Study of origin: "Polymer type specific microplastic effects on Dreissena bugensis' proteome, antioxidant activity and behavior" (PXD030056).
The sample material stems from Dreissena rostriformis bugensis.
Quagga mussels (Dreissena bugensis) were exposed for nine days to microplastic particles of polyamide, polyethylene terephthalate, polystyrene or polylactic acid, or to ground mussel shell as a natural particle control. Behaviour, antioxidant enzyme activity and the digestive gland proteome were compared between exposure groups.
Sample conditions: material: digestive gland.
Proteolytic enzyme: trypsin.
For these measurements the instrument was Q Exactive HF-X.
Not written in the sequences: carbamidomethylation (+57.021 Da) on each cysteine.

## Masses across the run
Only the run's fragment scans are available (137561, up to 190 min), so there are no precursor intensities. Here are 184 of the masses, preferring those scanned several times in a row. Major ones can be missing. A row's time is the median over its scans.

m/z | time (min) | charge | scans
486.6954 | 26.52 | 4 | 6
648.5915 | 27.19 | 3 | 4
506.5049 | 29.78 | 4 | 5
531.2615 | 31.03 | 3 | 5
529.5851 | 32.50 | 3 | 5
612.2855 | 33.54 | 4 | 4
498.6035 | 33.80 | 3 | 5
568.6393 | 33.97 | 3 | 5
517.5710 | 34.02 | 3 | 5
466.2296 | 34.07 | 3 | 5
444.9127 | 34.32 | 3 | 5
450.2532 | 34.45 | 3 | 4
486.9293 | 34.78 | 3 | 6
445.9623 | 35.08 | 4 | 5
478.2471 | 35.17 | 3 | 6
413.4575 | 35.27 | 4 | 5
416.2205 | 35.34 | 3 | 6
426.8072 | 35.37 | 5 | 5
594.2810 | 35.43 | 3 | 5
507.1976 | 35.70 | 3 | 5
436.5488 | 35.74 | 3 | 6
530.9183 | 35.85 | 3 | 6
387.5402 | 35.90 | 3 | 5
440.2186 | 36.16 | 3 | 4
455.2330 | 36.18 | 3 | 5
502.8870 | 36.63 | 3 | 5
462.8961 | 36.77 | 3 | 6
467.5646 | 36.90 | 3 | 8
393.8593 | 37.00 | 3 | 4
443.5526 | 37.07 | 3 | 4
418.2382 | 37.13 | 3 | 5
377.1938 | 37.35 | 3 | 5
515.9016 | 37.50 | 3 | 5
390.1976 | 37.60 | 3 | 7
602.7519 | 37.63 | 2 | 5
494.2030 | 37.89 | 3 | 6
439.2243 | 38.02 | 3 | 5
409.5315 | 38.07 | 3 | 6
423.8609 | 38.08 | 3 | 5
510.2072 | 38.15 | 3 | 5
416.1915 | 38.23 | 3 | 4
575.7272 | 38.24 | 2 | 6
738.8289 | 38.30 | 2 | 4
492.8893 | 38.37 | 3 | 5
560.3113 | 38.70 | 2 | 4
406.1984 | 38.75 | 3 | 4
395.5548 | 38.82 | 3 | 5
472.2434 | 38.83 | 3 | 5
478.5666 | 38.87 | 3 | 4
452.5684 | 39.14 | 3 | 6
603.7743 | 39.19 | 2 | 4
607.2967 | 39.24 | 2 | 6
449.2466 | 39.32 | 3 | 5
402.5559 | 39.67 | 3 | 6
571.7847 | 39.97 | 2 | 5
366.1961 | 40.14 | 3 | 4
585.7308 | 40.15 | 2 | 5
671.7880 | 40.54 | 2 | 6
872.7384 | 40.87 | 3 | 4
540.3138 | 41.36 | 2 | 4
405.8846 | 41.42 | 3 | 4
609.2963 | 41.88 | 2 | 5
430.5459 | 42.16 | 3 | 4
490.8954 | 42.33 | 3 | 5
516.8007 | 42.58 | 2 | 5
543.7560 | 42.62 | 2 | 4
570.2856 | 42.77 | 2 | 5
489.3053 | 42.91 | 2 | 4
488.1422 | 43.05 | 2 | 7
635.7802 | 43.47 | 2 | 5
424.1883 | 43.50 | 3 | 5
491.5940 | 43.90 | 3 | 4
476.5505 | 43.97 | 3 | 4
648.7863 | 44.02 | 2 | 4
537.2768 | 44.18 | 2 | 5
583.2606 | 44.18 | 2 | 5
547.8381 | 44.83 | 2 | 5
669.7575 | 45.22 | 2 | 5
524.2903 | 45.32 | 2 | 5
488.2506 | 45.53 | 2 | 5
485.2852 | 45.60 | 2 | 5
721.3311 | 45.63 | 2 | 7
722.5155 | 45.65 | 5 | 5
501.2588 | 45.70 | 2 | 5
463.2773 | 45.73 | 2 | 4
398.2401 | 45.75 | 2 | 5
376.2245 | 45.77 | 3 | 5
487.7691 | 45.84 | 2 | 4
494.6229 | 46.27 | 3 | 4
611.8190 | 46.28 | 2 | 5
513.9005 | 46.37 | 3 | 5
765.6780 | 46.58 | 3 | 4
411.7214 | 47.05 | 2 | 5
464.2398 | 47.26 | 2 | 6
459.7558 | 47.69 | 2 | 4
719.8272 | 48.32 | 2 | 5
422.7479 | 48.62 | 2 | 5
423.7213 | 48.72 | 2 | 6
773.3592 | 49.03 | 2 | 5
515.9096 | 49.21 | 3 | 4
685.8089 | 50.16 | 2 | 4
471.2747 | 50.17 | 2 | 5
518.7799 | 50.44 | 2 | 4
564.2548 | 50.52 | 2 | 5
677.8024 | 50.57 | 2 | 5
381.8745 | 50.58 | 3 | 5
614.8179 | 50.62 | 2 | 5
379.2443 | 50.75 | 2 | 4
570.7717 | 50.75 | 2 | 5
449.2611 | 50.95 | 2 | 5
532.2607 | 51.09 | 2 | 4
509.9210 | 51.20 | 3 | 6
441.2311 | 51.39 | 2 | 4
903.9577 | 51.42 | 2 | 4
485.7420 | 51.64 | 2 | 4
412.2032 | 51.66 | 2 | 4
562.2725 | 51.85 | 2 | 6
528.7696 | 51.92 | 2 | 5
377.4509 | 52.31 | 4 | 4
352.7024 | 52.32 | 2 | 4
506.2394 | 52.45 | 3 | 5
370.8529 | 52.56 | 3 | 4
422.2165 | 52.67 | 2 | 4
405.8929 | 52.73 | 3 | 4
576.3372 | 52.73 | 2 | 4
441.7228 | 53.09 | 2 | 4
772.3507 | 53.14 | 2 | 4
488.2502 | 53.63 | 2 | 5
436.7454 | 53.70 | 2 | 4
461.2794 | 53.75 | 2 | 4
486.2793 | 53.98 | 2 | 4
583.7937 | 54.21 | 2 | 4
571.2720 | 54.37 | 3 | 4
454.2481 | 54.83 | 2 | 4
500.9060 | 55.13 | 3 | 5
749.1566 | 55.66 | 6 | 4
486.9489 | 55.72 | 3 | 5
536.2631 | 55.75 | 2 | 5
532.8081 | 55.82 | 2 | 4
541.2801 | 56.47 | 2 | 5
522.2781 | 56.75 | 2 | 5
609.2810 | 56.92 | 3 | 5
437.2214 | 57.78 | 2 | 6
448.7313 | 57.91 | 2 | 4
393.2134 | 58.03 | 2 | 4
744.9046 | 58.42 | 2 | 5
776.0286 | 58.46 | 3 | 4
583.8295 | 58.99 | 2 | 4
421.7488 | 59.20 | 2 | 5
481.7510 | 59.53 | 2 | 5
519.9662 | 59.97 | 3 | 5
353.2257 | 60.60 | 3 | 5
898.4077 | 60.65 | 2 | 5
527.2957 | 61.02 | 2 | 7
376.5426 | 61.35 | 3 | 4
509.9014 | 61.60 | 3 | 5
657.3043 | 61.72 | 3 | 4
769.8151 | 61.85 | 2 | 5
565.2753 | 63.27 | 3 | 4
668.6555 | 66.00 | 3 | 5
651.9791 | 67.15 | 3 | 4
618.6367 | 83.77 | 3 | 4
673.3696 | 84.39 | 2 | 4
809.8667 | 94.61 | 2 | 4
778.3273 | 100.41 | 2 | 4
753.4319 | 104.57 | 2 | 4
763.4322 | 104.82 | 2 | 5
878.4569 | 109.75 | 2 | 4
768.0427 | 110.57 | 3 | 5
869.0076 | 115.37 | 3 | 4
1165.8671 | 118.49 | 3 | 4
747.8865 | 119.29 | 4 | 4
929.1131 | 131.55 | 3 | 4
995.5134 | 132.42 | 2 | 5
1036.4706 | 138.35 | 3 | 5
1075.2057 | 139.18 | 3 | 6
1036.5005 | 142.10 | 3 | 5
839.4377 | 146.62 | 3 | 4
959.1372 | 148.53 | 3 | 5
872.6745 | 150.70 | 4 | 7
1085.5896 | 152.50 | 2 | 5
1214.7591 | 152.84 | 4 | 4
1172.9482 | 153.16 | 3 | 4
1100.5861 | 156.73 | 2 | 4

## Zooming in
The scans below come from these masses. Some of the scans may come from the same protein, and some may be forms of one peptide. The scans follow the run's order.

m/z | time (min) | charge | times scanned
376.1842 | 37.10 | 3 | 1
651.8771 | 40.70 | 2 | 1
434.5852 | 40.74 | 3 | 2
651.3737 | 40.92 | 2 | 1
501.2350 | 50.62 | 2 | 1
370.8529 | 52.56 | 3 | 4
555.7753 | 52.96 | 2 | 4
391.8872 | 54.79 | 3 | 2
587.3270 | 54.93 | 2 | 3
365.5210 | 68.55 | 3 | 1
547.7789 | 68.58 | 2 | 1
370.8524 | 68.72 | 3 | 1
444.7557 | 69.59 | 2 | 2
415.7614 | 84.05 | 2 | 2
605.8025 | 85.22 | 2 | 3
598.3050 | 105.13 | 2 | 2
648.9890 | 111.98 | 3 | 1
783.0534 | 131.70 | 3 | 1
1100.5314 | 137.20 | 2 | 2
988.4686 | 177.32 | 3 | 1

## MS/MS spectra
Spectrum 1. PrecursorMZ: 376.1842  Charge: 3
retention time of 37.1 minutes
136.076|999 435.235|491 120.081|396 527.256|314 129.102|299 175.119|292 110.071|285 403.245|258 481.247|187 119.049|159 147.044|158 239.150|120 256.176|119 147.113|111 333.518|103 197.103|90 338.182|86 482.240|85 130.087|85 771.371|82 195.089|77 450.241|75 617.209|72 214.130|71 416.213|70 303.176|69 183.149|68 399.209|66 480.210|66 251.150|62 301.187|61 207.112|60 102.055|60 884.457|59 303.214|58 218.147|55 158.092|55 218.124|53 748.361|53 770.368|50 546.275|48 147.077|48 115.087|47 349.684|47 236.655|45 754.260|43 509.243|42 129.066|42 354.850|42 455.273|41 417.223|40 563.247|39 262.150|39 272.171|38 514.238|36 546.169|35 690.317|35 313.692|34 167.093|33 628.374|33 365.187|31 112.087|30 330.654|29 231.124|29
Putative IDs:
1. VRFPM[Oxidation]DM[Oxidation]AK | 99%
From: NADP-dependent oxidoreductase domain-containing protein (DPMN_070776, A0A9D4BVX2, Dreissena polymorpha)
What each peak is: b2-NH3++ at 120.081 | y1-H2O at 129.102 | b3 at 403.245 | b2-NH3 at 239.150 | b2 at 256.176 | y1 at 147.113 | y8-CH4SO++ at 482.240 | y1-NH3 at 130.087 | y4-CH4SO at 416.213 | y4 at 480.210 | y3-CH4SO at 301.187 | y2 at 218.147 | p-CH4SO+++ at 354.850 | y5-CH4SO at 563.247 | y8++ at 514.238 | y3 at 365.187 | imm R-NH3 at 112.087

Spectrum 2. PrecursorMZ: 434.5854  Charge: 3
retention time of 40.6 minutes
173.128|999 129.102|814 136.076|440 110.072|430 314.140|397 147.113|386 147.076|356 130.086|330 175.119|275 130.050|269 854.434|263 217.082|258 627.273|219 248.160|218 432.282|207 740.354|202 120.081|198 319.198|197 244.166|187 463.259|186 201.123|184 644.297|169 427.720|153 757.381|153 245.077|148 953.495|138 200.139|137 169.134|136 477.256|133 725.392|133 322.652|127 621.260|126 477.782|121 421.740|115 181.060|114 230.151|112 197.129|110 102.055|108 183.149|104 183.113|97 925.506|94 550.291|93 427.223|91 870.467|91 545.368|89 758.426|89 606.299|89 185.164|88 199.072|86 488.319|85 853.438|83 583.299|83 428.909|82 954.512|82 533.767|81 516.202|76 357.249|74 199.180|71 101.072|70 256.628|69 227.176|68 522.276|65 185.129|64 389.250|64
Putative IDs:
1. KERDDIILATK | 99%
From: NADP-dependent oxidoreductase domain-containing protein (DPMN_070776, A0A9D4BVX2, Dreissena polymorpha)
What each peak is: y1-H2O at 129.102 | b5-NH3++ at 314.140 | y1 at 147.113 | y1-NH3 at 130.086 | b5-NH3 at 627.273 | y2 at 248.160 | y4 at 432.282 | b6-NH3 at 740.354 | y3 at 319.198 | b5 at 644.297 | b6 at 757.381 | b5++ at 322.652 | a2 at 230.151 | imm E at 102.055 | b7-NH3++ at 427.223 | b7 at 870.467 | y5 at 545.368 | b7-NH3 at 853.438 | p-NH3+++ at 428.909 | int ERDD at 516.202 | b4-NH3++ at 256.628

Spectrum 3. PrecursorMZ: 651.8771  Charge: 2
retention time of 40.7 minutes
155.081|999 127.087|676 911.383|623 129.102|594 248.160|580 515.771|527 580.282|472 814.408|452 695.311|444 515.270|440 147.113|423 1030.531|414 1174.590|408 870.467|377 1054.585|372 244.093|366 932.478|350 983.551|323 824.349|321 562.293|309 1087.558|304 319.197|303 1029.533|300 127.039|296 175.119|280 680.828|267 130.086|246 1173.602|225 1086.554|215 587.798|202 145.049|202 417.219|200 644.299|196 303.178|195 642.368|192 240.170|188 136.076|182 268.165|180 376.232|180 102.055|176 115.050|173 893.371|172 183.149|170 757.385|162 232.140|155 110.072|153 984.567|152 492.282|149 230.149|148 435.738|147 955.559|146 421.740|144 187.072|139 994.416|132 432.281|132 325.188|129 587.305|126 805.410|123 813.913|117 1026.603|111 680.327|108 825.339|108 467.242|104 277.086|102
Putative IDs:
1. KERDDIILATK as its M+1 isotope | 99%
From: NADP-dependent oxidoreductase domain-containing protein (DPMN_070776, A0A9D4BVX2, Dreissena polymorpha)
What each peak is: y1-H2O at 129.102 | y2 at 248.160 | y1 at 147.113 | b7 at 870.467 | b9 at 1054.585 | b8 at 983.551 | y3 at 319.197 | y1-NH3 at 130.086 | b5 at 644.299 | p-H2O++ at 642.368 | imm E at 102.055 | b6 at 757.385 | b8++ at 492.282 | a2 at 230.149 | b7++ at 435.738 | a8 at 955.559 | y4 at 432.281

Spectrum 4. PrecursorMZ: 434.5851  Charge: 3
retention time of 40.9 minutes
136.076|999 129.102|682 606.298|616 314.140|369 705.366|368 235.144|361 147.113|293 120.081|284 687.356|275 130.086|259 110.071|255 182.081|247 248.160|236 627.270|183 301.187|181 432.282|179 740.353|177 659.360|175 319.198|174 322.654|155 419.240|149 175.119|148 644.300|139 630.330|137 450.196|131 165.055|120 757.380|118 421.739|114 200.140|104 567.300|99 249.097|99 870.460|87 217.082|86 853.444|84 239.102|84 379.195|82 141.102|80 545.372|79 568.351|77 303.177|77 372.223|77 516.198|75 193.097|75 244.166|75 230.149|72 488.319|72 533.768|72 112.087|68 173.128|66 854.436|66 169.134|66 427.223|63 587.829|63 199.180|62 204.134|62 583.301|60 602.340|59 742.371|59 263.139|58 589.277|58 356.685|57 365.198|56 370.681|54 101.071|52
Same precursor as scan 2 and at about the same time. Shared peaks include scan 2's b5, b5++, b6, b7, y1, y2, y3 and y4.
Putative IDs:
1. KERDDIILATK | 99%
From: NADP-dependent oxidoreductase domain-containing protein (DPMN_070776, A0A9D4BVX2, Dreissena polymorpha)
What each peak is: y1-H2O at 129.102 | b5-NH3++ at 314.140 | y1 at 147.113 | y1-NH3 at 130.086 | y2 at 248.160 | b5-NH3 at 627.270 | y3-H2O at 301.187 | y4 at 432.282 | b6-NH3 at 740.353 | y3 at 319.198 | b5++ at 322.654 | b5 at 644.300 | b6 at 757.380 | b7 at 870.460 | b7-NH3 at 853.444 | b6++ at 379.195 | a2 at 230.149 | imm R-NH3 at 112.087 | b7-NH3++ at 427.223 | b6-NH3++ at 370.681

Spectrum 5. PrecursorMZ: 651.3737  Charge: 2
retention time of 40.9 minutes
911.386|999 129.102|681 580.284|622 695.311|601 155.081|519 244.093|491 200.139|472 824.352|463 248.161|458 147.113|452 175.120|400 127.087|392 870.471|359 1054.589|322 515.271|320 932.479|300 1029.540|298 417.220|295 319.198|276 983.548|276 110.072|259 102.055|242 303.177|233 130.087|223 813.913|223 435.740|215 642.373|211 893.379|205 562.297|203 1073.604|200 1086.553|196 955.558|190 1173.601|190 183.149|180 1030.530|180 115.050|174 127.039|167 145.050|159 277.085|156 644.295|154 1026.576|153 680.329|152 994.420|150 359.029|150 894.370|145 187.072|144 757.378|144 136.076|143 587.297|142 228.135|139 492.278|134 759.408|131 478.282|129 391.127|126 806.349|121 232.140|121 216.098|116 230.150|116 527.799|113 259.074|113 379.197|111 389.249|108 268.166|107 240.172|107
The same neutral mass as scan 4, at another charge and at about the same time. Recurring here: scan 4's b5, b6, b6++, b7, y1, y2 and y3.
Putative IDs:
1. KERDDIILATK | 99%
From: NADP-dependent oxidoreductase domain-containing protein (DPMN_070776, A0A9D4BVX2, Dreissena polymorpha)
What each peak is: y1-H2O at 129.102 | y2 at 248.161 | y1 at 147.113 | b7 at 870.471 | b9 at 1054.589 | y3 at 319.198 | b8 at 983.548 | imm E at 102.055 | y1-NH3 at 130.087 | b7++ at 435.740 | p-H2O++ at 642.373 | a8 at 955.558 | b5 at 644.295 | b6 at 757.378 | b8++ at 492.278 | a2 at 230.150 | b9++ at 527.799 | b6++ at 379.197
Probable co-eluting peptide: GGEM[Oxidation]SEDYNGAR/2 at m/z 651.26, with b2 at 115.050 | y1 at 175.120 | b3 at 244.093 | y3 at 303.177 | b4 at 391.127 | y4 at 417.220 | y5 at 580.284 | y6 at 695.311 | y7 at 824.352 | y8 at 911.386

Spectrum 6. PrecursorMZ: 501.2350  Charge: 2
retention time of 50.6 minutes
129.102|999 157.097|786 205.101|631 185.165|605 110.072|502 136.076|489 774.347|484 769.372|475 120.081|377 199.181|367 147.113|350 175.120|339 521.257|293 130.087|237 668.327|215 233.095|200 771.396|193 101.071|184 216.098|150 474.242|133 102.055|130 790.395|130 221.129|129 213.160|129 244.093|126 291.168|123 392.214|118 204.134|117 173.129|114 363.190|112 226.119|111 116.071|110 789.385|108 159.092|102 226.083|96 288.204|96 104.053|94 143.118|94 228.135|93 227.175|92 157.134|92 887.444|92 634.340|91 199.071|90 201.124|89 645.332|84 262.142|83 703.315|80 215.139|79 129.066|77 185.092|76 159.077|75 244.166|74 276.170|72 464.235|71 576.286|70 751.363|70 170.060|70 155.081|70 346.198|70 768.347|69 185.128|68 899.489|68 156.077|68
Putative IDs:
1. TMTFGTTDK | 99%
From: NADP-dependent oxidoreductase domain-containing protein (DPMN_070776, A0A9D4BVX2, Dreissena polymorpha)
What each peak is: y1-H2O at 129.102 | a2 at 205.101 | y7 at 769.372 | imm F at 120.081 | y1 at 147.113 | y5 at 521.257 | y1-NH3 at 130.087 | y6 at 668.327 | b2 at 233.095 | y3 at 363.190 | imm M at 104.053 | y2 at 262.142 | y4 at 464.235 | y7-H2O at 751.363

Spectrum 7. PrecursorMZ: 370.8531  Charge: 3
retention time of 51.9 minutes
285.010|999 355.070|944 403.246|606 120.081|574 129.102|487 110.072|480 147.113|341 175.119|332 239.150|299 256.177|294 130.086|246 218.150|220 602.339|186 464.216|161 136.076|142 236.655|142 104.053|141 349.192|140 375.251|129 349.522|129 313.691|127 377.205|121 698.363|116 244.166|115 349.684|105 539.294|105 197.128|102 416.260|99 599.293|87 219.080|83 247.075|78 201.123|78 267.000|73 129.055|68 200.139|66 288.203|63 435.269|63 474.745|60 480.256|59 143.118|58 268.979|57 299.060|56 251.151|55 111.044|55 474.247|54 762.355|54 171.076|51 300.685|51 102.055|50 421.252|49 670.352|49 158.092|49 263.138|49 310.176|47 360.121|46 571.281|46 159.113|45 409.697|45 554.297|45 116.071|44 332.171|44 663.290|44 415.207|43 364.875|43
Relative to scan 1, this peptide measures about 15.99 Da lighter. Recurring here: that scan's b2, b3, y1 and y2. Shifted by that mass: scan 1's y3 to 349.192, y4 to 464.216.
Putative IDs:
1. VRFPM[Oxidation]DMAK | 99%
From: NADP-dependent oxidoreductase domain-containing protein (DPMN_070776, A0A9D4BVX2, Dreissena polymorpha)
What each peak is: b3 at 403.246 | b2-NH3++ at 120.081 | y1-H2O at 129.102 | y1 at 147.113 | b2-NH3 at 239.150 | b2 at 256.177 | y1-NH3 at 130.086 | y2 at 218.150 | y4 at 464.216 | imm M at 104.053 | y3 at 349.192 | a3 at 375.251 | p-CH4SO+++ at 349.522 | b6-CH4SO at 698.363 | y2-NH3 at 201.123 | y2-H2O at 200.139 | b6 at 762.355 | int PM[Oxidation]D at 360.121

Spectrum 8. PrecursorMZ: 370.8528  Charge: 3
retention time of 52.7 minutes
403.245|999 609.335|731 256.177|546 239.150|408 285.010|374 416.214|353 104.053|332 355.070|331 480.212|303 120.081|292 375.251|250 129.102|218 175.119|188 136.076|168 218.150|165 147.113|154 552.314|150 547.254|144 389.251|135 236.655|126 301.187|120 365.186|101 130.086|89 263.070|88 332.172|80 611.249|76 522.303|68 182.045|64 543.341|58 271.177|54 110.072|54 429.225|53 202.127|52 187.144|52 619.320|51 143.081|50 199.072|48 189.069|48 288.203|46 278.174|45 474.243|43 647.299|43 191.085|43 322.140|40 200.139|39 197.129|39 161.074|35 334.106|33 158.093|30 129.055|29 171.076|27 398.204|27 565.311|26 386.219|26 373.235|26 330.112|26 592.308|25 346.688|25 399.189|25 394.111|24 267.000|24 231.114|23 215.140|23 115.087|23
Same precursor as scan 7. A modification may sit on another residue here, which would move the fragments between the two sites. The peaks in common include that scan's b2, b3, y1 and y2.
Putative IDs:
1. VRFPMDM[Oxidation]AK | 99%
From: NADP-dependent oxidoreductase domain-containing protein (DPMN_070776, A0A9D4BVX2, Dreissena polymorpha)
What each peak is: b3 at 403.245 | b2 at 256.177 | b2-NH3 at 239.150 | y4-CH4SO at 416.214 | imm M at 104.053 | y4 at 480.212 | b2-NH3++ at 120.081 | a3 at 375.251 | y1-H2O at 129.102 | y2 at 218.150 | y1 at 147.113 | y5-CH4SO at 547.254 | y3-CH4SO at 301.187 | y3 at 365.186 | y1-NH3 at 130.086 | int DM[Oxidation] at 263.070 | y5 at 611.249 | b3++ at 202.127 | y2-H2O at 200.139 | int DM[Oxidation]A at 334.106 | b3-NH3 at 386.219 | int MDM[Oxidation] at 394.111

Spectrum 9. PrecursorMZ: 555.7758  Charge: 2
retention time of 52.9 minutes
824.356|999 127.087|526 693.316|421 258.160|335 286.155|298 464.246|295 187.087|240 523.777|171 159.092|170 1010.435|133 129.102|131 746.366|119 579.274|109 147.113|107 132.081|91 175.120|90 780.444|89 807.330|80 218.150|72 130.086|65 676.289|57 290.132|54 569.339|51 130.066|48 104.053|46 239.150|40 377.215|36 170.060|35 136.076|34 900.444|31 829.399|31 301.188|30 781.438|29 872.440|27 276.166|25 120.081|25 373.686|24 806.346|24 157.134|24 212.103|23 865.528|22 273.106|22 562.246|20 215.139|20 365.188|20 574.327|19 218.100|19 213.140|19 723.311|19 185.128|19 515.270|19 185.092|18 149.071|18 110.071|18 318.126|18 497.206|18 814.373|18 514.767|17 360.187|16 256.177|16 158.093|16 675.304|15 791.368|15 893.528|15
Same neutral mass as scan 7, in a different charge state. A modification may sit on another residue here, which would move the fragments between the two sites. The peaks in common include scan 7's b2, y1 and y2.
Putative IDs:
1. VRFPMDM[Oxidation]AK | 90%
From: NADP-dependent oxidoreductase domain-containing protein (DPMN_070776, A0A9D4BVX2, Dreissena polymorpha)
What each peak is: p-CH4SO++ at 523.777 | y1-H2O at 129.102 | b6 at 746.366 | y1 at 147.113 | y2 at 218.150 | y1-NH3 at 130.086 | imm M at 104.053 | b2-NH3 at 239.150 | b8-CH4SO at 900.444 | b7-CH4SO at 829.399 | y3-CH4SO at 301.188 | imm F at 120.081 | b6++ at 373.686 | y3 at 365.188 | b2 at 256.177

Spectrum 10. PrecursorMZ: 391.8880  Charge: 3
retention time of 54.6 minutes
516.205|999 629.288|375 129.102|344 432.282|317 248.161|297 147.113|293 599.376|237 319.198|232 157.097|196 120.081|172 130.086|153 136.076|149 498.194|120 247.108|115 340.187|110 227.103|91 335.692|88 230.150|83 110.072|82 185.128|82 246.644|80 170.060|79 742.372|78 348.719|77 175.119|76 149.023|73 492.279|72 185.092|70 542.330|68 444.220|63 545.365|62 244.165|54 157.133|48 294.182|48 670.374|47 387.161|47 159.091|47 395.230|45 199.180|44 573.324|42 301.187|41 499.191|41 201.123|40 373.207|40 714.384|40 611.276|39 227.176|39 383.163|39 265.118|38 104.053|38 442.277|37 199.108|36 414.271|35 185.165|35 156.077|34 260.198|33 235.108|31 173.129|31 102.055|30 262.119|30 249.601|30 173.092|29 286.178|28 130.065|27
Relative to scan 5, this peptide measures about 128.09 Da lighter. Shared peaks include scan 5's y1, y2 and y3. Shifted by that mass: that scan's b5 to 516.205 (b4 here), b6 to 629.288 (b5 here), b7 to 742.372 (b6 here).
Putative IDs:
1. ERDDIILATK | 99%
From: NADP-dependent oxidoreductase domain-containing protein (DPMN_070776, A0A9D4BVX2, Dreissena polymorpha)
What each peak is: b4 at 516.205 | b5 at 629.288 | y1-H2O at 129.102 | y4 at 432.282 | y2 at 248.161 | y1 at 147.113 | y3 at 319.198 | y1-NH3 at 130.086 | b4-H2O at 498.194 | y2-H2O at 230.150 | int LA at 185.128 | b6 at 742.372 | y5 at 545.365 | int LA-CO at 157.133 | int RDD at 387.161 | int II-CO at 199.180 | y3-H2O at 301.187 | b5-H2O at 611.276 | int II at 227.176 | b3-H2O at 383.163 | y4-H2O at 414.271 | a1 at 102.055 | b4-H2O++ at 249.601 | int AT at 173.092 | int LAT at 286.178

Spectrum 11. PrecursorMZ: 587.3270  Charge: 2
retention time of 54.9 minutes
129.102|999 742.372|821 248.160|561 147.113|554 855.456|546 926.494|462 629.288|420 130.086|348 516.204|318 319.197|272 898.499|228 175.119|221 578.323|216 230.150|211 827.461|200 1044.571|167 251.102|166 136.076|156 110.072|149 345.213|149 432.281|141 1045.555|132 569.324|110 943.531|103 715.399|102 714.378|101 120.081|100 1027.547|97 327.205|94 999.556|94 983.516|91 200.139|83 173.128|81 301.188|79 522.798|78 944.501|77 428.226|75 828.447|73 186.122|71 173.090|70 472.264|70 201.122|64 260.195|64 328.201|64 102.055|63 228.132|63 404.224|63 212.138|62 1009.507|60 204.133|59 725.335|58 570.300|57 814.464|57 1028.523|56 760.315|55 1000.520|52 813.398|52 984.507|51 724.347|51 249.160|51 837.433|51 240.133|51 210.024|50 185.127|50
Same neutral mass as scan 10, in a different charge state and at about the same time. Recurring here: scan 10's b4, b5, b6, y1, y2, y3 and y4.
Putative IDs:
1. ERDDIILATK | 99%
From: NADP-dependent oxidoreductase domain-containing protein (DPMN_070776, A0A9D4BVX2, Dreissena polymorpha)
What each peak is: y1-H2O at 129.102 | b6 at 742.372 | y2 at 248.160 | y1 at 147.113 | b7 at 855.456 | b8 at 926.494 | b5 at 629.288 | y1-NH3 at 130.086 | b4 at 516.204 | y3 at 319.197 | a8 at 898.499 | p-H2O++ at 578.323 | y2-H2O at 230.150 | a7 at 827.461 | y4 at 432.281 | a6 at 714.378 | b9 at 1027.547 | y3-H2O at 301.188 | int AT at 173.090 | a1 at 102.055 | int LA at 185.127

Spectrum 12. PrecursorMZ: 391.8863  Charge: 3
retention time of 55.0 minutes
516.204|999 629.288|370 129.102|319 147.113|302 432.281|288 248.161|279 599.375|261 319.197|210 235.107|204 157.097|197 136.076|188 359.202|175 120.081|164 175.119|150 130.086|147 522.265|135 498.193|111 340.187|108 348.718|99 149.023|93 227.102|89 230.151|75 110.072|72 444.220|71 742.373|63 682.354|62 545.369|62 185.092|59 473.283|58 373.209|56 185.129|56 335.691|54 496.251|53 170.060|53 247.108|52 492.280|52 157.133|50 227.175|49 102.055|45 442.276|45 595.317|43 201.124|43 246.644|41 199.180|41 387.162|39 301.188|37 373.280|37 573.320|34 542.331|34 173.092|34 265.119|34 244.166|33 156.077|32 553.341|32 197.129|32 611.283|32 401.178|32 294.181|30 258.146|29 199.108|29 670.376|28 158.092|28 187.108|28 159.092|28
Same neutral mass as scan 11, at another charge and at about the same time. Recurring here: that scan's b4, b5, b6, y1, y2, y3 and y4.
Putative IDs:
1. ERDDIILATK | 99%
From: NADP-dependent oxidoreductase domain-containing protein (DPMN_070776, A0A9D4BVX2, Dreissena polymorpha)
What each peak is: b4 at 516.204 | b5 at 629.288 | y1-H2O at 129.102 | y1 at 147.113 | y4 at 432.281 | y2 at 248.161 | y3 at 319.197 | y1-NH3 at 130.086 | b4-H2O at 498.193 | y2-H2O at 230.151 | b6 at 742.373 | y5 at 545.369 | int LA at 185.129 | int LA-CO at 157.133 | int II at 227.175 | a1 at 102.055 | int II-CO at 199.180 | int RDD at 387.162 | y3-H2O at 301.188 | int AT at 173.092 | b5-H2O at 611.283 | b3 at 401.178

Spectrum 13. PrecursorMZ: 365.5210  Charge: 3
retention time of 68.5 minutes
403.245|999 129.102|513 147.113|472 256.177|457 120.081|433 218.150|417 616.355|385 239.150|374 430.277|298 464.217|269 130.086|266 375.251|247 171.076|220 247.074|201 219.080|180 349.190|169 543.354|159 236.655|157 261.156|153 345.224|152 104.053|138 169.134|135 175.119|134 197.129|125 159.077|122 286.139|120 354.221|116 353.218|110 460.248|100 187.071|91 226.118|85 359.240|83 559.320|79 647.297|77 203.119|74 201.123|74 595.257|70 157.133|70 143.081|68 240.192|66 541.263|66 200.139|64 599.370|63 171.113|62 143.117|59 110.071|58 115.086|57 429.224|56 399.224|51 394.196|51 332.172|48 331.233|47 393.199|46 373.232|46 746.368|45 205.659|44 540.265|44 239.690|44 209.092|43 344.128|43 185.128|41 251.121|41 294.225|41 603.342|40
Compared with scan 8, the neutral mass is about 16.00 Da lighter. The peaks in common include that scan's b2, b3, y1 and y2. Shifted by that mass: that scan's y3 to 349.190, y4 to 464.217, y5 to 595.257.
Putative IDs:
1. VRFPMDMAK | 99%
From: NADP-dependent oxidoreductase domain-containing protein (DPMN_070776, A0A9D4BVX2, Dreissena polymorpha)
What each peak is: b3 at 403.245 | y1-H2O at 129.102 | y1 at 147.113 | b2 at 256.177 | b2-NH3++ at 120.081 | y2 at 218.150 | b2-NH3 at 239.150 | y4 at 464.217 | y1-NH3 at 130.086 | a3 at 375.251 | int MD at 247.074 | int MD-CO at 219.080 | y3 at 349.190 | imm M at 104.053 | y2-NH3 at 201.123 | y5 at 595.257 | y2-H2O at 200.139 | b6 at 746.368 | int PMD at 344.128

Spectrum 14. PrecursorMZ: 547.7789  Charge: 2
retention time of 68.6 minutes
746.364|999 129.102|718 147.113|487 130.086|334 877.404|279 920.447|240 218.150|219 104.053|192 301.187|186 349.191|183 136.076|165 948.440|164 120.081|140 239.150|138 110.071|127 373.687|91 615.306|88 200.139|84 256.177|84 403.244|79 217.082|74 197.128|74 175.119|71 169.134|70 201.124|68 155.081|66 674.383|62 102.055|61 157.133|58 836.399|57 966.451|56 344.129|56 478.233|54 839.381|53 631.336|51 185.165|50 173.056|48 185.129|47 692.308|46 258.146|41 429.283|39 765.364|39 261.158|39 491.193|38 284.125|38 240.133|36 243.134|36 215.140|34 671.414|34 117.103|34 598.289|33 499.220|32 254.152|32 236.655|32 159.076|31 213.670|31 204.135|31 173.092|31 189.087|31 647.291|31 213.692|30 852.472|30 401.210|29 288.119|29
The same neutral mass as scan 13, in a different charge state and at about the same time. Recurring here: scan 13's b2, b3, b6, y1, y2 and y3.
Putative IDs:
1. VRFPMDMAK | 99%
From: NADP-dependent oxidoreductase domain-containing protein (DPMN_070776, A0A9D4BVX2, Dreissena polymorpha)
What each peak is: b6 at 746.364 | y1-H2O at 129.102 | y1 at 147.113 | y1-NH3 at 130.086 | b7 at 877.404 | a8 at 920.447 | y2 at 218.150 | imm M at 104.053 | y3 at 349.191 | b8 at 948.440 | imm F at 120.081 | b2-NH3 at 239.150 | b6++ at 373.687 | y2-H2O at 200.139 | b2 at 256.177 | b3 at 403.244 | y2-NH3 at 201.124 | int PMD at 344.129 | y7 at 839.381 | b5 at 631.336 | y6 at 692.308 | int FPMD at 491.193

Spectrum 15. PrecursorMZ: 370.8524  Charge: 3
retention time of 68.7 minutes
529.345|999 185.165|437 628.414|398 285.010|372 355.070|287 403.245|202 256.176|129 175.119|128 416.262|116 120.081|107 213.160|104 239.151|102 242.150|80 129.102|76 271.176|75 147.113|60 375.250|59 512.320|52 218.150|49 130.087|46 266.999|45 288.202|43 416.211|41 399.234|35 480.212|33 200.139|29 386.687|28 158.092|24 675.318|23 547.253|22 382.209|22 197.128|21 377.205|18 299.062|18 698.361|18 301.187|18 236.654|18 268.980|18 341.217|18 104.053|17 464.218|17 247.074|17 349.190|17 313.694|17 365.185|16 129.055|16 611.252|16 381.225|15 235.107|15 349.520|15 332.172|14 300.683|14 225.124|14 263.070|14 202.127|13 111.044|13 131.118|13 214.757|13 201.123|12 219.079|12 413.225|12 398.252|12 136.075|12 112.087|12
Same precursor as scan 8, but 16 min later. A modification may sit on another residue here, which would move the fragments between the two sites. Shared peaks include scan 8's b2, b3, b3++, y1, y2 and y5.
Putative IDs:
1. VRFPM[Oxidation]DMAK | 80%
2. VRFPMDM[Oxidation]AK | 15%
From: NADP-dependent oxidoreductase domain-containing protein (DPMN_070776, A0A9D4BVX2, Dreissena polymorpha)
What each peak is, taking the likeliest candidate: b3 at 403.245 | b2 at 256.176 | b2-NH3++ at 120.081 | b2-NH3 at 239.151 | y1-H2O at 129.102 | y1 at 147.113 | a3 at 375.250 | y2 at 218.150 | y1-NH3 at 130.087 | y2-H2O at 200.139 | y5-CH4SO at 547.253 | b6-CH4SO at 698.361 | imm M at 104.053 | y4 at 464.218 | y3 at 349.190 | y5 at 611.252 | p-CH4SO+++ at 349.520 | b3++ at 202.127 | y2-NH3 at 201.123 | imm R-NH3 at 112.087

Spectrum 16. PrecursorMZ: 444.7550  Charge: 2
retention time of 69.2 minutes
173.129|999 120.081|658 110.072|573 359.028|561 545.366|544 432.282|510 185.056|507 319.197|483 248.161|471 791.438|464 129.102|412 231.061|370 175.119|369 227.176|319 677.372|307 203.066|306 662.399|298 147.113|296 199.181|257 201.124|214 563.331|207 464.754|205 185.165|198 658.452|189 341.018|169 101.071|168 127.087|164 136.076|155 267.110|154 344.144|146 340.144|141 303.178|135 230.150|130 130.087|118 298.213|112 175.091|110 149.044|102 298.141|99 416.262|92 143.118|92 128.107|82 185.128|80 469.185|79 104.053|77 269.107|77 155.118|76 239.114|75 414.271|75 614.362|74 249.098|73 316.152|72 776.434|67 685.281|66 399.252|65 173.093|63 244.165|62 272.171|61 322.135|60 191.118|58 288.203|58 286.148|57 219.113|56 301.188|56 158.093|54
Compared with scan 12, this peptide measures about 285.14 Da lighter. Recurring here: that scan's y1, y2, y3, y4 and y5. Moved by the same mass: that scan's b4 to 231.061 (b2 here), b5 to 344.144 (b3 here).
Putative IDs:
1. DDIILATK | 99%
From: NADP-dependent oxidoreductase domain-containing protein (DPMN_070776, A0A9D4BVX2, Dreissena polymorpha)
What each peak is: y5 at 545.366 | y4 at 432.282 | y3 at 319.197 | y2 at 248.161 | y1-H2O at 129.102 | b2 at 231.061 | a2 at 203.066 | y1 at 147.113 | y6 at 658.452 | b3 at 344.144 | y2-H2O at 230.150 | y1-NH3 at 130.087 | int ILA at 298.213 | y4-H2O at 414.271 | a3 at 316.152 | y3-H2O at 301.188
Probable co-eluting peptide: TVAMHEVFLQR/3 at m/z 444.24, with y1 at 175.119 | b2 at 201.124 | y2 at 303.178 | y3 at 416.262 | y4 at 563.331 | y5 at 662.399 | y6 at 791.438

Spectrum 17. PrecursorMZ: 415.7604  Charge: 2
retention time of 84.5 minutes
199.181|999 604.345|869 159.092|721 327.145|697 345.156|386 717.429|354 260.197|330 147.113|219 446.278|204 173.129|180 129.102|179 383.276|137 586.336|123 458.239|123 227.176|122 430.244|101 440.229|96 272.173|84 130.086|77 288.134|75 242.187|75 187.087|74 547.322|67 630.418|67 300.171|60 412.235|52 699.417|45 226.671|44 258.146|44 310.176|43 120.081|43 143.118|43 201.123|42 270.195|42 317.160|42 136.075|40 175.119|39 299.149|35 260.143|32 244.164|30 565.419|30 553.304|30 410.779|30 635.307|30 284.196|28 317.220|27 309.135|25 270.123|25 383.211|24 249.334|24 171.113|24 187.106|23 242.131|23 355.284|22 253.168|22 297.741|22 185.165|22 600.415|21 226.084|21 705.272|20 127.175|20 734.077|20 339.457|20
Putative IDs:
1. IIGTWLK | 99%
From: NADP-dependent oxidoreductase domain-containing protein (DPMN_070776, A0A9D4BVX2, Dreissena polymorpha)
What each peak is: a2 at 199.181 | y5 at 604.345 | imm W at 159.092 | int GTW-H2O at 327.145 | int GTW at 345.156 | y6 at 717.429 | y2 at 260.197 | y1 at 147.113 | y3 at 446.278 | y1-H2O at 129.102 | y5-H2O at 586.336 | int IGTW at 458.239 | b2 at 227.176 | int WL-CO at 272.173 | y1-NH3 at 130.086 | int TW at 288.134 | y2-H2O at 242.187 | y4 at 547.322 | int WL at 300.171 | y6-H2O at 699.417 | int IG-CO at 143.118 | b3 at 284.196 | int TW-H2O at 270.123 | int IG at 171.113

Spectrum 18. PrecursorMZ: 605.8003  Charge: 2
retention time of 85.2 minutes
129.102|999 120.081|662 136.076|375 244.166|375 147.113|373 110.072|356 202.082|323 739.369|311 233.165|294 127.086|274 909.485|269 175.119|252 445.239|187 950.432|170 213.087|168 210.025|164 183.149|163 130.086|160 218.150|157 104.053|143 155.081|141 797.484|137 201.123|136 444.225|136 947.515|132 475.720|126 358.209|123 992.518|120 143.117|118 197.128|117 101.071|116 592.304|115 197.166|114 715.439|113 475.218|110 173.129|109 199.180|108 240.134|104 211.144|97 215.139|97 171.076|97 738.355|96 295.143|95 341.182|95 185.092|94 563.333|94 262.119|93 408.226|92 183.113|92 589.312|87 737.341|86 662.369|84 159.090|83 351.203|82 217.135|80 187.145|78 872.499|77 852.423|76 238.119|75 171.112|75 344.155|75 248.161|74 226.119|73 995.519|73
Putative IDs:
1. GPM[Oxidation]GLFFSNPK | 99%
From: NADP-dependent oxidoreductase domain-containing protein (DPMN_070776, A0A9D4BVX2, Dreissena polymorpha)
What each peak is: y1-H2O at 129.102 | imm F at 120.081 | y2 at 244.166 | y1 at 147.113 | y6 at 739.369 | a2 at 127.086 | y8 at 909.485 | y4 at 445.239 | y1-NH3 at 130.086 | imm M at 104.053 | b2 at 155.081 | y3 at 358.209 | y9-CH4SO at 992.518 | y5 at 592.304 | b4-CH4SO at 295.143 | y3-NH3 at 341.182 | b5-CH4SO at 408.226 | b3-CH4SO at 238.119

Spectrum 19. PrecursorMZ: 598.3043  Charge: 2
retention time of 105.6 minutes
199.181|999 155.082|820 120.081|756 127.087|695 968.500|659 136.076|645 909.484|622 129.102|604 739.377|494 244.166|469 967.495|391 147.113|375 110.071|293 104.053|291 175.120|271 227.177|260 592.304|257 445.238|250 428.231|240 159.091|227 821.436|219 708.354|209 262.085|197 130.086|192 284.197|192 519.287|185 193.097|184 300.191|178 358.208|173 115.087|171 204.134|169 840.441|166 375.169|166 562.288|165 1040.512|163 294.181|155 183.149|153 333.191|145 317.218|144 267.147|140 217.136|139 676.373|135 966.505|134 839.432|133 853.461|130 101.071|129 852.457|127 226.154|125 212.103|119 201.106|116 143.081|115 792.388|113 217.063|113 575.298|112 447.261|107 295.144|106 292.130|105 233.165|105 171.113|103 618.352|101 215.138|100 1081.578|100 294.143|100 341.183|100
Putative IDs:
1. GPMGLFFSNPK as its M+1 isotope | 99%
From: NADP-dependent oxidoreductase domain-containing protein (DPMN_070776, A0A9D4BVX2, Dreissena polymorpha)
What each peak is: b2 at 155.082 | imm F at 120.081 | a2 at 127.087 | y8 at 909.484 | y1-H2O at 129.102 | y6 at 739.377 | y2 at 244.166 | y1 at 147.113 | imm M at 104.053 | y5 at 592.304 | y4 at 445.238 | y1-NH3 at 130.086 | y3 at 358.208 | y9 at 1040.512 | y7 13C at 853.461 | y7 at 852.457 | y2-H2O at 226.154 | y3-NH3 at 341.183

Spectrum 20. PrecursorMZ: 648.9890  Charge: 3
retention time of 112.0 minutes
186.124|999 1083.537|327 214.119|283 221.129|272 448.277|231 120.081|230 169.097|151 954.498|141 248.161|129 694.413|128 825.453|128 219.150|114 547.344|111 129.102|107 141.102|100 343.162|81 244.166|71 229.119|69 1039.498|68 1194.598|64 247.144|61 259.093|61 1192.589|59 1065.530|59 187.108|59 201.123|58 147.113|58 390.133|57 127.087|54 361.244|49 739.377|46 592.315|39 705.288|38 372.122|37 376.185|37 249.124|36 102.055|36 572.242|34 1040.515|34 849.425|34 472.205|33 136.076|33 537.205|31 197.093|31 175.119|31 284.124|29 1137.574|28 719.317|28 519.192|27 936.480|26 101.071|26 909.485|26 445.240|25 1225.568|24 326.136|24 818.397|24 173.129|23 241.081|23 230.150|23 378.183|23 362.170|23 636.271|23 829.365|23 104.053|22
Against scan 18, this peptide measures about 734.36 Da heavier. The peaks in common include scan 18's y1, y2, y4, y5, y6 and y8.
Putative IDs:
1. TFGTTDKGPMGLFFSNPK | 99%
From: NADP-dependent oxidoreductase domain-containing protein (DPMN_070776, A0A9D4BVX2, Dreissena polymorpha)
What each peak is: y4-H2O++ at 214.119 | a2 at 221.129 | imm F at 120.081 | y1-H2O at 129.102 | y2 at 244.166 | y11 at 1194.598 | y1 at 147.113 | y6 at 739.377 | y5 at 592.315 | b7++ at 376.185 | b2 at 249.124 | y9 at 1040.515 | y10 at 1137.574 | y8 at 909.485 | y4 at 445.240 | imm M at 104.053

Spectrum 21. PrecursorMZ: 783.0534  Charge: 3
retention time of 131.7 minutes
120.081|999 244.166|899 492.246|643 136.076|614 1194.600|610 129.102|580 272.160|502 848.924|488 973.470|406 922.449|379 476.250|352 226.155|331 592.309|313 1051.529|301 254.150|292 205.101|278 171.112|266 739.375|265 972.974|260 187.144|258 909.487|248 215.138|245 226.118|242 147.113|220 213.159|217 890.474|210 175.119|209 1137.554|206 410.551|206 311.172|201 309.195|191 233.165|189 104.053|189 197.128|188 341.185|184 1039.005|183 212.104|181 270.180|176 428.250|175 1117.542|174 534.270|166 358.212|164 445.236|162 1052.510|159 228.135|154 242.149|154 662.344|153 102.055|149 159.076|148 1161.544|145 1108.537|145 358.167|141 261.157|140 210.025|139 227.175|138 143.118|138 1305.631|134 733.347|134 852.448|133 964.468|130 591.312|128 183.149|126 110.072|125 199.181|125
Against scan 20, the neutral mass is about 402.19 Da heavier. Shared peaks include scan 20's y1, y2, y4, y5, y6, y8, y10 and y11.
Putative IDs:
1. LGTMTFGTTDKGPMGLFFSNPK | 99%
From: NADP-dependent oxidoreductase domain-containing protein (DPMN_070776, A0A9D4BVX2, Dreissena polymorpha)
What each peak is: imm F at 120.081 | y2 at 244.166 | y11 at 1194.600 | y1-H2O at 129.102 | b3 at 272.160 | y16++ at 848.924 | y18++ 13C at 973.470 | y17++ at 922.449 | y2-H2O at 226.155 | y5 at 592.309 | b3-H2O at 254.150 | b2 at 171.112 | y6 at 739.375 | y18++ at 972.974 | y8 at 909.487 | y1 at 147.113 | y10 at 1137.554 | int LF-CO at 233.165 | imm M at 104.053 | y3-NH3 at 341.185 | int NP at 212.104 | y21++ at 1117.542 | y3 at 358.212 | y4 at 445.236 | b20++ at 1052.510 | int GT at 159.076 | y21-H2O++ at 1108.537 | int LF at 261.157 | a2 at 143.118 | y7 at 852.448 | y18-NH3++ at 964.468

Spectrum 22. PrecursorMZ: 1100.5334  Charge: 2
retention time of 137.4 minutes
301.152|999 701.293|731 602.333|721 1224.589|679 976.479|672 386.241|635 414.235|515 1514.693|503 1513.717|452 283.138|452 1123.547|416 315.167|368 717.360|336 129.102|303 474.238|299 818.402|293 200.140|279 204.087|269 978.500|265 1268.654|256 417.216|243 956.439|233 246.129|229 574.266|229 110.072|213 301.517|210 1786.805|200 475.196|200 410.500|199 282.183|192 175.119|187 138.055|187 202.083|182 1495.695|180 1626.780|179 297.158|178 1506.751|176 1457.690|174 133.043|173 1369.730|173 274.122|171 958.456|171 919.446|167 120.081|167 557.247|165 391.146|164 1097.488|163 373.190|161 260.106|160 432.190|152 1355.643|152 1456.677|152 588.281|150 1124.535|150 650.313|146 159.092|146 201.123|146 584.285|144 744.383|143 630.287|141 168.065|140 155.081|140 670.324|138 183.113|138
Putative IDs:
1. VSNICLGTMTFGTTDKGPMGL | 90%
From: NADP-dependent oxidoreductase domain-containing protein (DPMN_070776, A0A9D4BVX2, Dreissena polymorpha)
What each peak is: b3 at 301.152 | y6 at 602.333 | b11 at 1224.589 | y10 at 976.479 | a4 at 386.241 | b4 at 414.235 | y15 at 1513.717 | b3-H2O at 283.138 | y11 at 1123.547 | int SNI at 315.167 | y7 at 717.360 | y5 at 474.238 | y8 at 818.402 | y4 at 417.216 | int IC-CO at 246.129 | b5 at 574.266 | y17 at 1786.805 | int SNIC at 475.196 | int SN at 202.083 | y15-H2O at 1495.695 | y16 at 1626.780 | int SNI-H2O at 297.158 | y14 13C at 1457.690 | imm C(cam) at 133.043 | int IC at 274.122 | b9-H2O at 958.456 | y9 at 919.446 | imm F at 120.081 | b5-NH3 at 557.247 | int CLGT at 432.190 | y13 at 1355.643 | y14 at 1456.677 | b7 at 744.383 | int GP at 155.081 | b6-NH3 at 670.324

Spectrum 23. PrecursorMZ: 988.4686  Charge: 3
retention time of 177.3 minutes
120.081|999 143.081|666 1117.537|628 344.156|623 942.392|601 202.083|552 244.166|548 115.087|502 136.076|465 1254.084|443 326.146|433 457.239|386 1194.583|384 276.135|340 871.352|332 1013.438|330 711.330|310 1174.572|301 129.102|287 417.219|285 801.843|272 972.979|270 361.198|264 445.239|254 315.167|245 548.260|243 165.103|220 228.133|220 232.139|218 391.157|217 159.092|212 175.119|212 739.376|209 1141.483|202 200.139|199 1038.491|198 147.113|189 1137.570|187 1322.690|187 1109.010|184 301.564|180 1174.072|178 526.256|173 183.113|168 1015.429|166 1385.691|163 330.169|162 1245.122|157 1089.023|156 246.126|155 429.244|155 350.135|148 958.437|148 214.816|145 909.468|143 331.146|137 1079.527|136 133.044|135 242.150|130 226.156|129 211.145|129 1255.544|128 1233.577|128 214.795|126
Against scan 21, the neutral mass is about 616.25 Da heavier. The peaks in common include scan 21's y1, y2, y4, y6, y10, y11, y18++ and y21++.
Putative IDs:
1. [Carbamyl]-VSNICLGTMTFGTTDKGPMGLFFSNPK | 85%
From: NADP-dependent oxidoreductase domain-containing protein (DPMN_070776, A0A9D4BVX2, Dreissena polymorpha)
What each peak is: imm F at 120.081 | b1 at 143.081 | y21++ at 1117.537 | b3 at 344.156 | int SN at 202.083 | y2 at 244.166 | a1 at 115.087 | y23++ at 1254.084 | b3-H2O at 326.146 | b4 at 457.239 | y11 at 1194.583 | y22++ 13C at 1174.572 | y1-H2O at 129.102 | y18++ at 972.979 | y4 at 445.239 | int SNI at 315.167 | int NI at 228.133 | y6 at 739.376 | int NI-CO at 200.139 | y19++ at 1038.491 | y1 at 147.113 | y10 at 1137.570 | y12 at 1322.690 | y21-NH3++ at 1109.010 | y22++ at 1174.072 | y20++ at 1089.023 | a4 at 429.244 | imm C(cam) at 133.044 | y2-H2O at 226.156

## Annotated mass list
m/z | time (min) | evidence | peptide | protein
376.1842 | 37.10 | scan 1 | VRFPM[Oxidation]DM[Oxidation]AK | NADP-dependent oxidoreductase domain-containing protein (A0A9D4BVX2)
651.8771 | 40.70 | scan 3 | KERDDIILATK as its M+1 isotope | NADP-dependent oxidoreductase domain-containing protein (A0A9D4BVX2)
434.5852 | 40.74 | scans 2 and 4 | KERDDIILATK | NADP-dependent oxidoreductase domain-containing protein (A0A9D4BVX2)
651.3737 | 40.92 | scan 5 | KERDDIILATK | NADP-dependent oxidoreductase domain-containing protein (A0A9D4BVX2)
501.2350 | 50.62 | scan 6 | TMTFGTTDK | NADP-dependent oxidoreductase domain-containing protein (A0A9D4BVX2)
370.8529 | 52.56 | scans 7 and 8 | VRFPM[Oxidation]DMAK | NADP-dependent oxidoreductase domain-containing protein (A0A9D4BVX2)
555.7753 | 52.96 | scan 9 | VRFPMDM[Oxidation]AK | NADP-dependent oxidoreductase domain-containing protein (A0A9D4BVX2)
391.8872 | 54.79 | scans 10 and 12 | ERDDIILATK | NADP-dependent oxidoreductase domain-containing protein (A0A9D4BVX2)
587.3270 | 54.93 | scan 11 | ERDDIILATK | NADP-dependent oxidoreductase domain-containing protein (A0A9D4BVX2)
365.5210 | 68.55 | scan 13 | VRFPMDMAK | NADP-dependent oxidoreductase domain-containing protein (A0A9D4BVX2)
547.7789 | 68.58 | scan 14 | VRFPMDMAK | NADP-dependent oxidoreductase domain-containing protein (A0A9D4BVX2)
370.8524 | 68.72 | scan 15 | VRFPM[Oxidation]DMAK (site uncertain) | NADP-dependent oxidoreductase domain-containing protein (A0A9D4BVX2)
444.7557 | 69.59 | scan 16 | DDIILATK | NADP-dependent oxidoreductase domain-containing protein (A0A9D4BVX2)
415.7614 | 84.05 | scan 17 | IIGTWLK | NADP-dependent oxidoreductase domain-containing protein (A0A9D4BVX2)
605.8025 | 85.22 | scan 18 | GPM[Oxidation]GLFFSNPK | NADP-dependent oxidoreductase domain-containing protein (A0A9D4BVX2)
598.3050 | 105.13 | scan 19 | GPMGLFFSNPK as its M+1 isotope | NADP-dependent oxidoreductase domain-containing protein (A0A9D4BVX2)
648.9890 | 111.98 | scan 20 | TFGTTDKGPMGLFFSNPK | NADP-dependent oxidoreductase domain-containing protein (A0A9D4BVX2)
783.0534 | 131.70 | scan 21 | LGTMTFGTTDKGPMGLFFSNPK | NADP-dependent oxidoreductase domain-containing protein (A0A9D4BVX2)
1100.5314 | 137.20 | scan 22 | VSNICLGTMTFGTTDKGPMGL | NADP-dependent oxidoreductase domain-containing protein (A0A9D4BVX2)
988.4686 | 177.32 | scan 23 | [Carbamyl]-VSNICLGTMTFGTTDKGPMGLFFSNPK | NADP-dependent oxidoreductase domain-containing protein (A0A9D4BVX2)

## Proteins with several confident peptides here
- Scans 1, 2, 3, 4, 5, 6, 7, 8, 9, 10, 11, 12, 13, 14, 15, 16, 17, 18, 19, 20, 21, 22 and 23: 11 peptides of NADP-dependent oxidoreductase domain-containing protein (DPMN_070776, A0A9D4BVX2, Dreissena polymorpha). These scans cover residues 17-43, 79-85 and 87-106 of its 374 residues.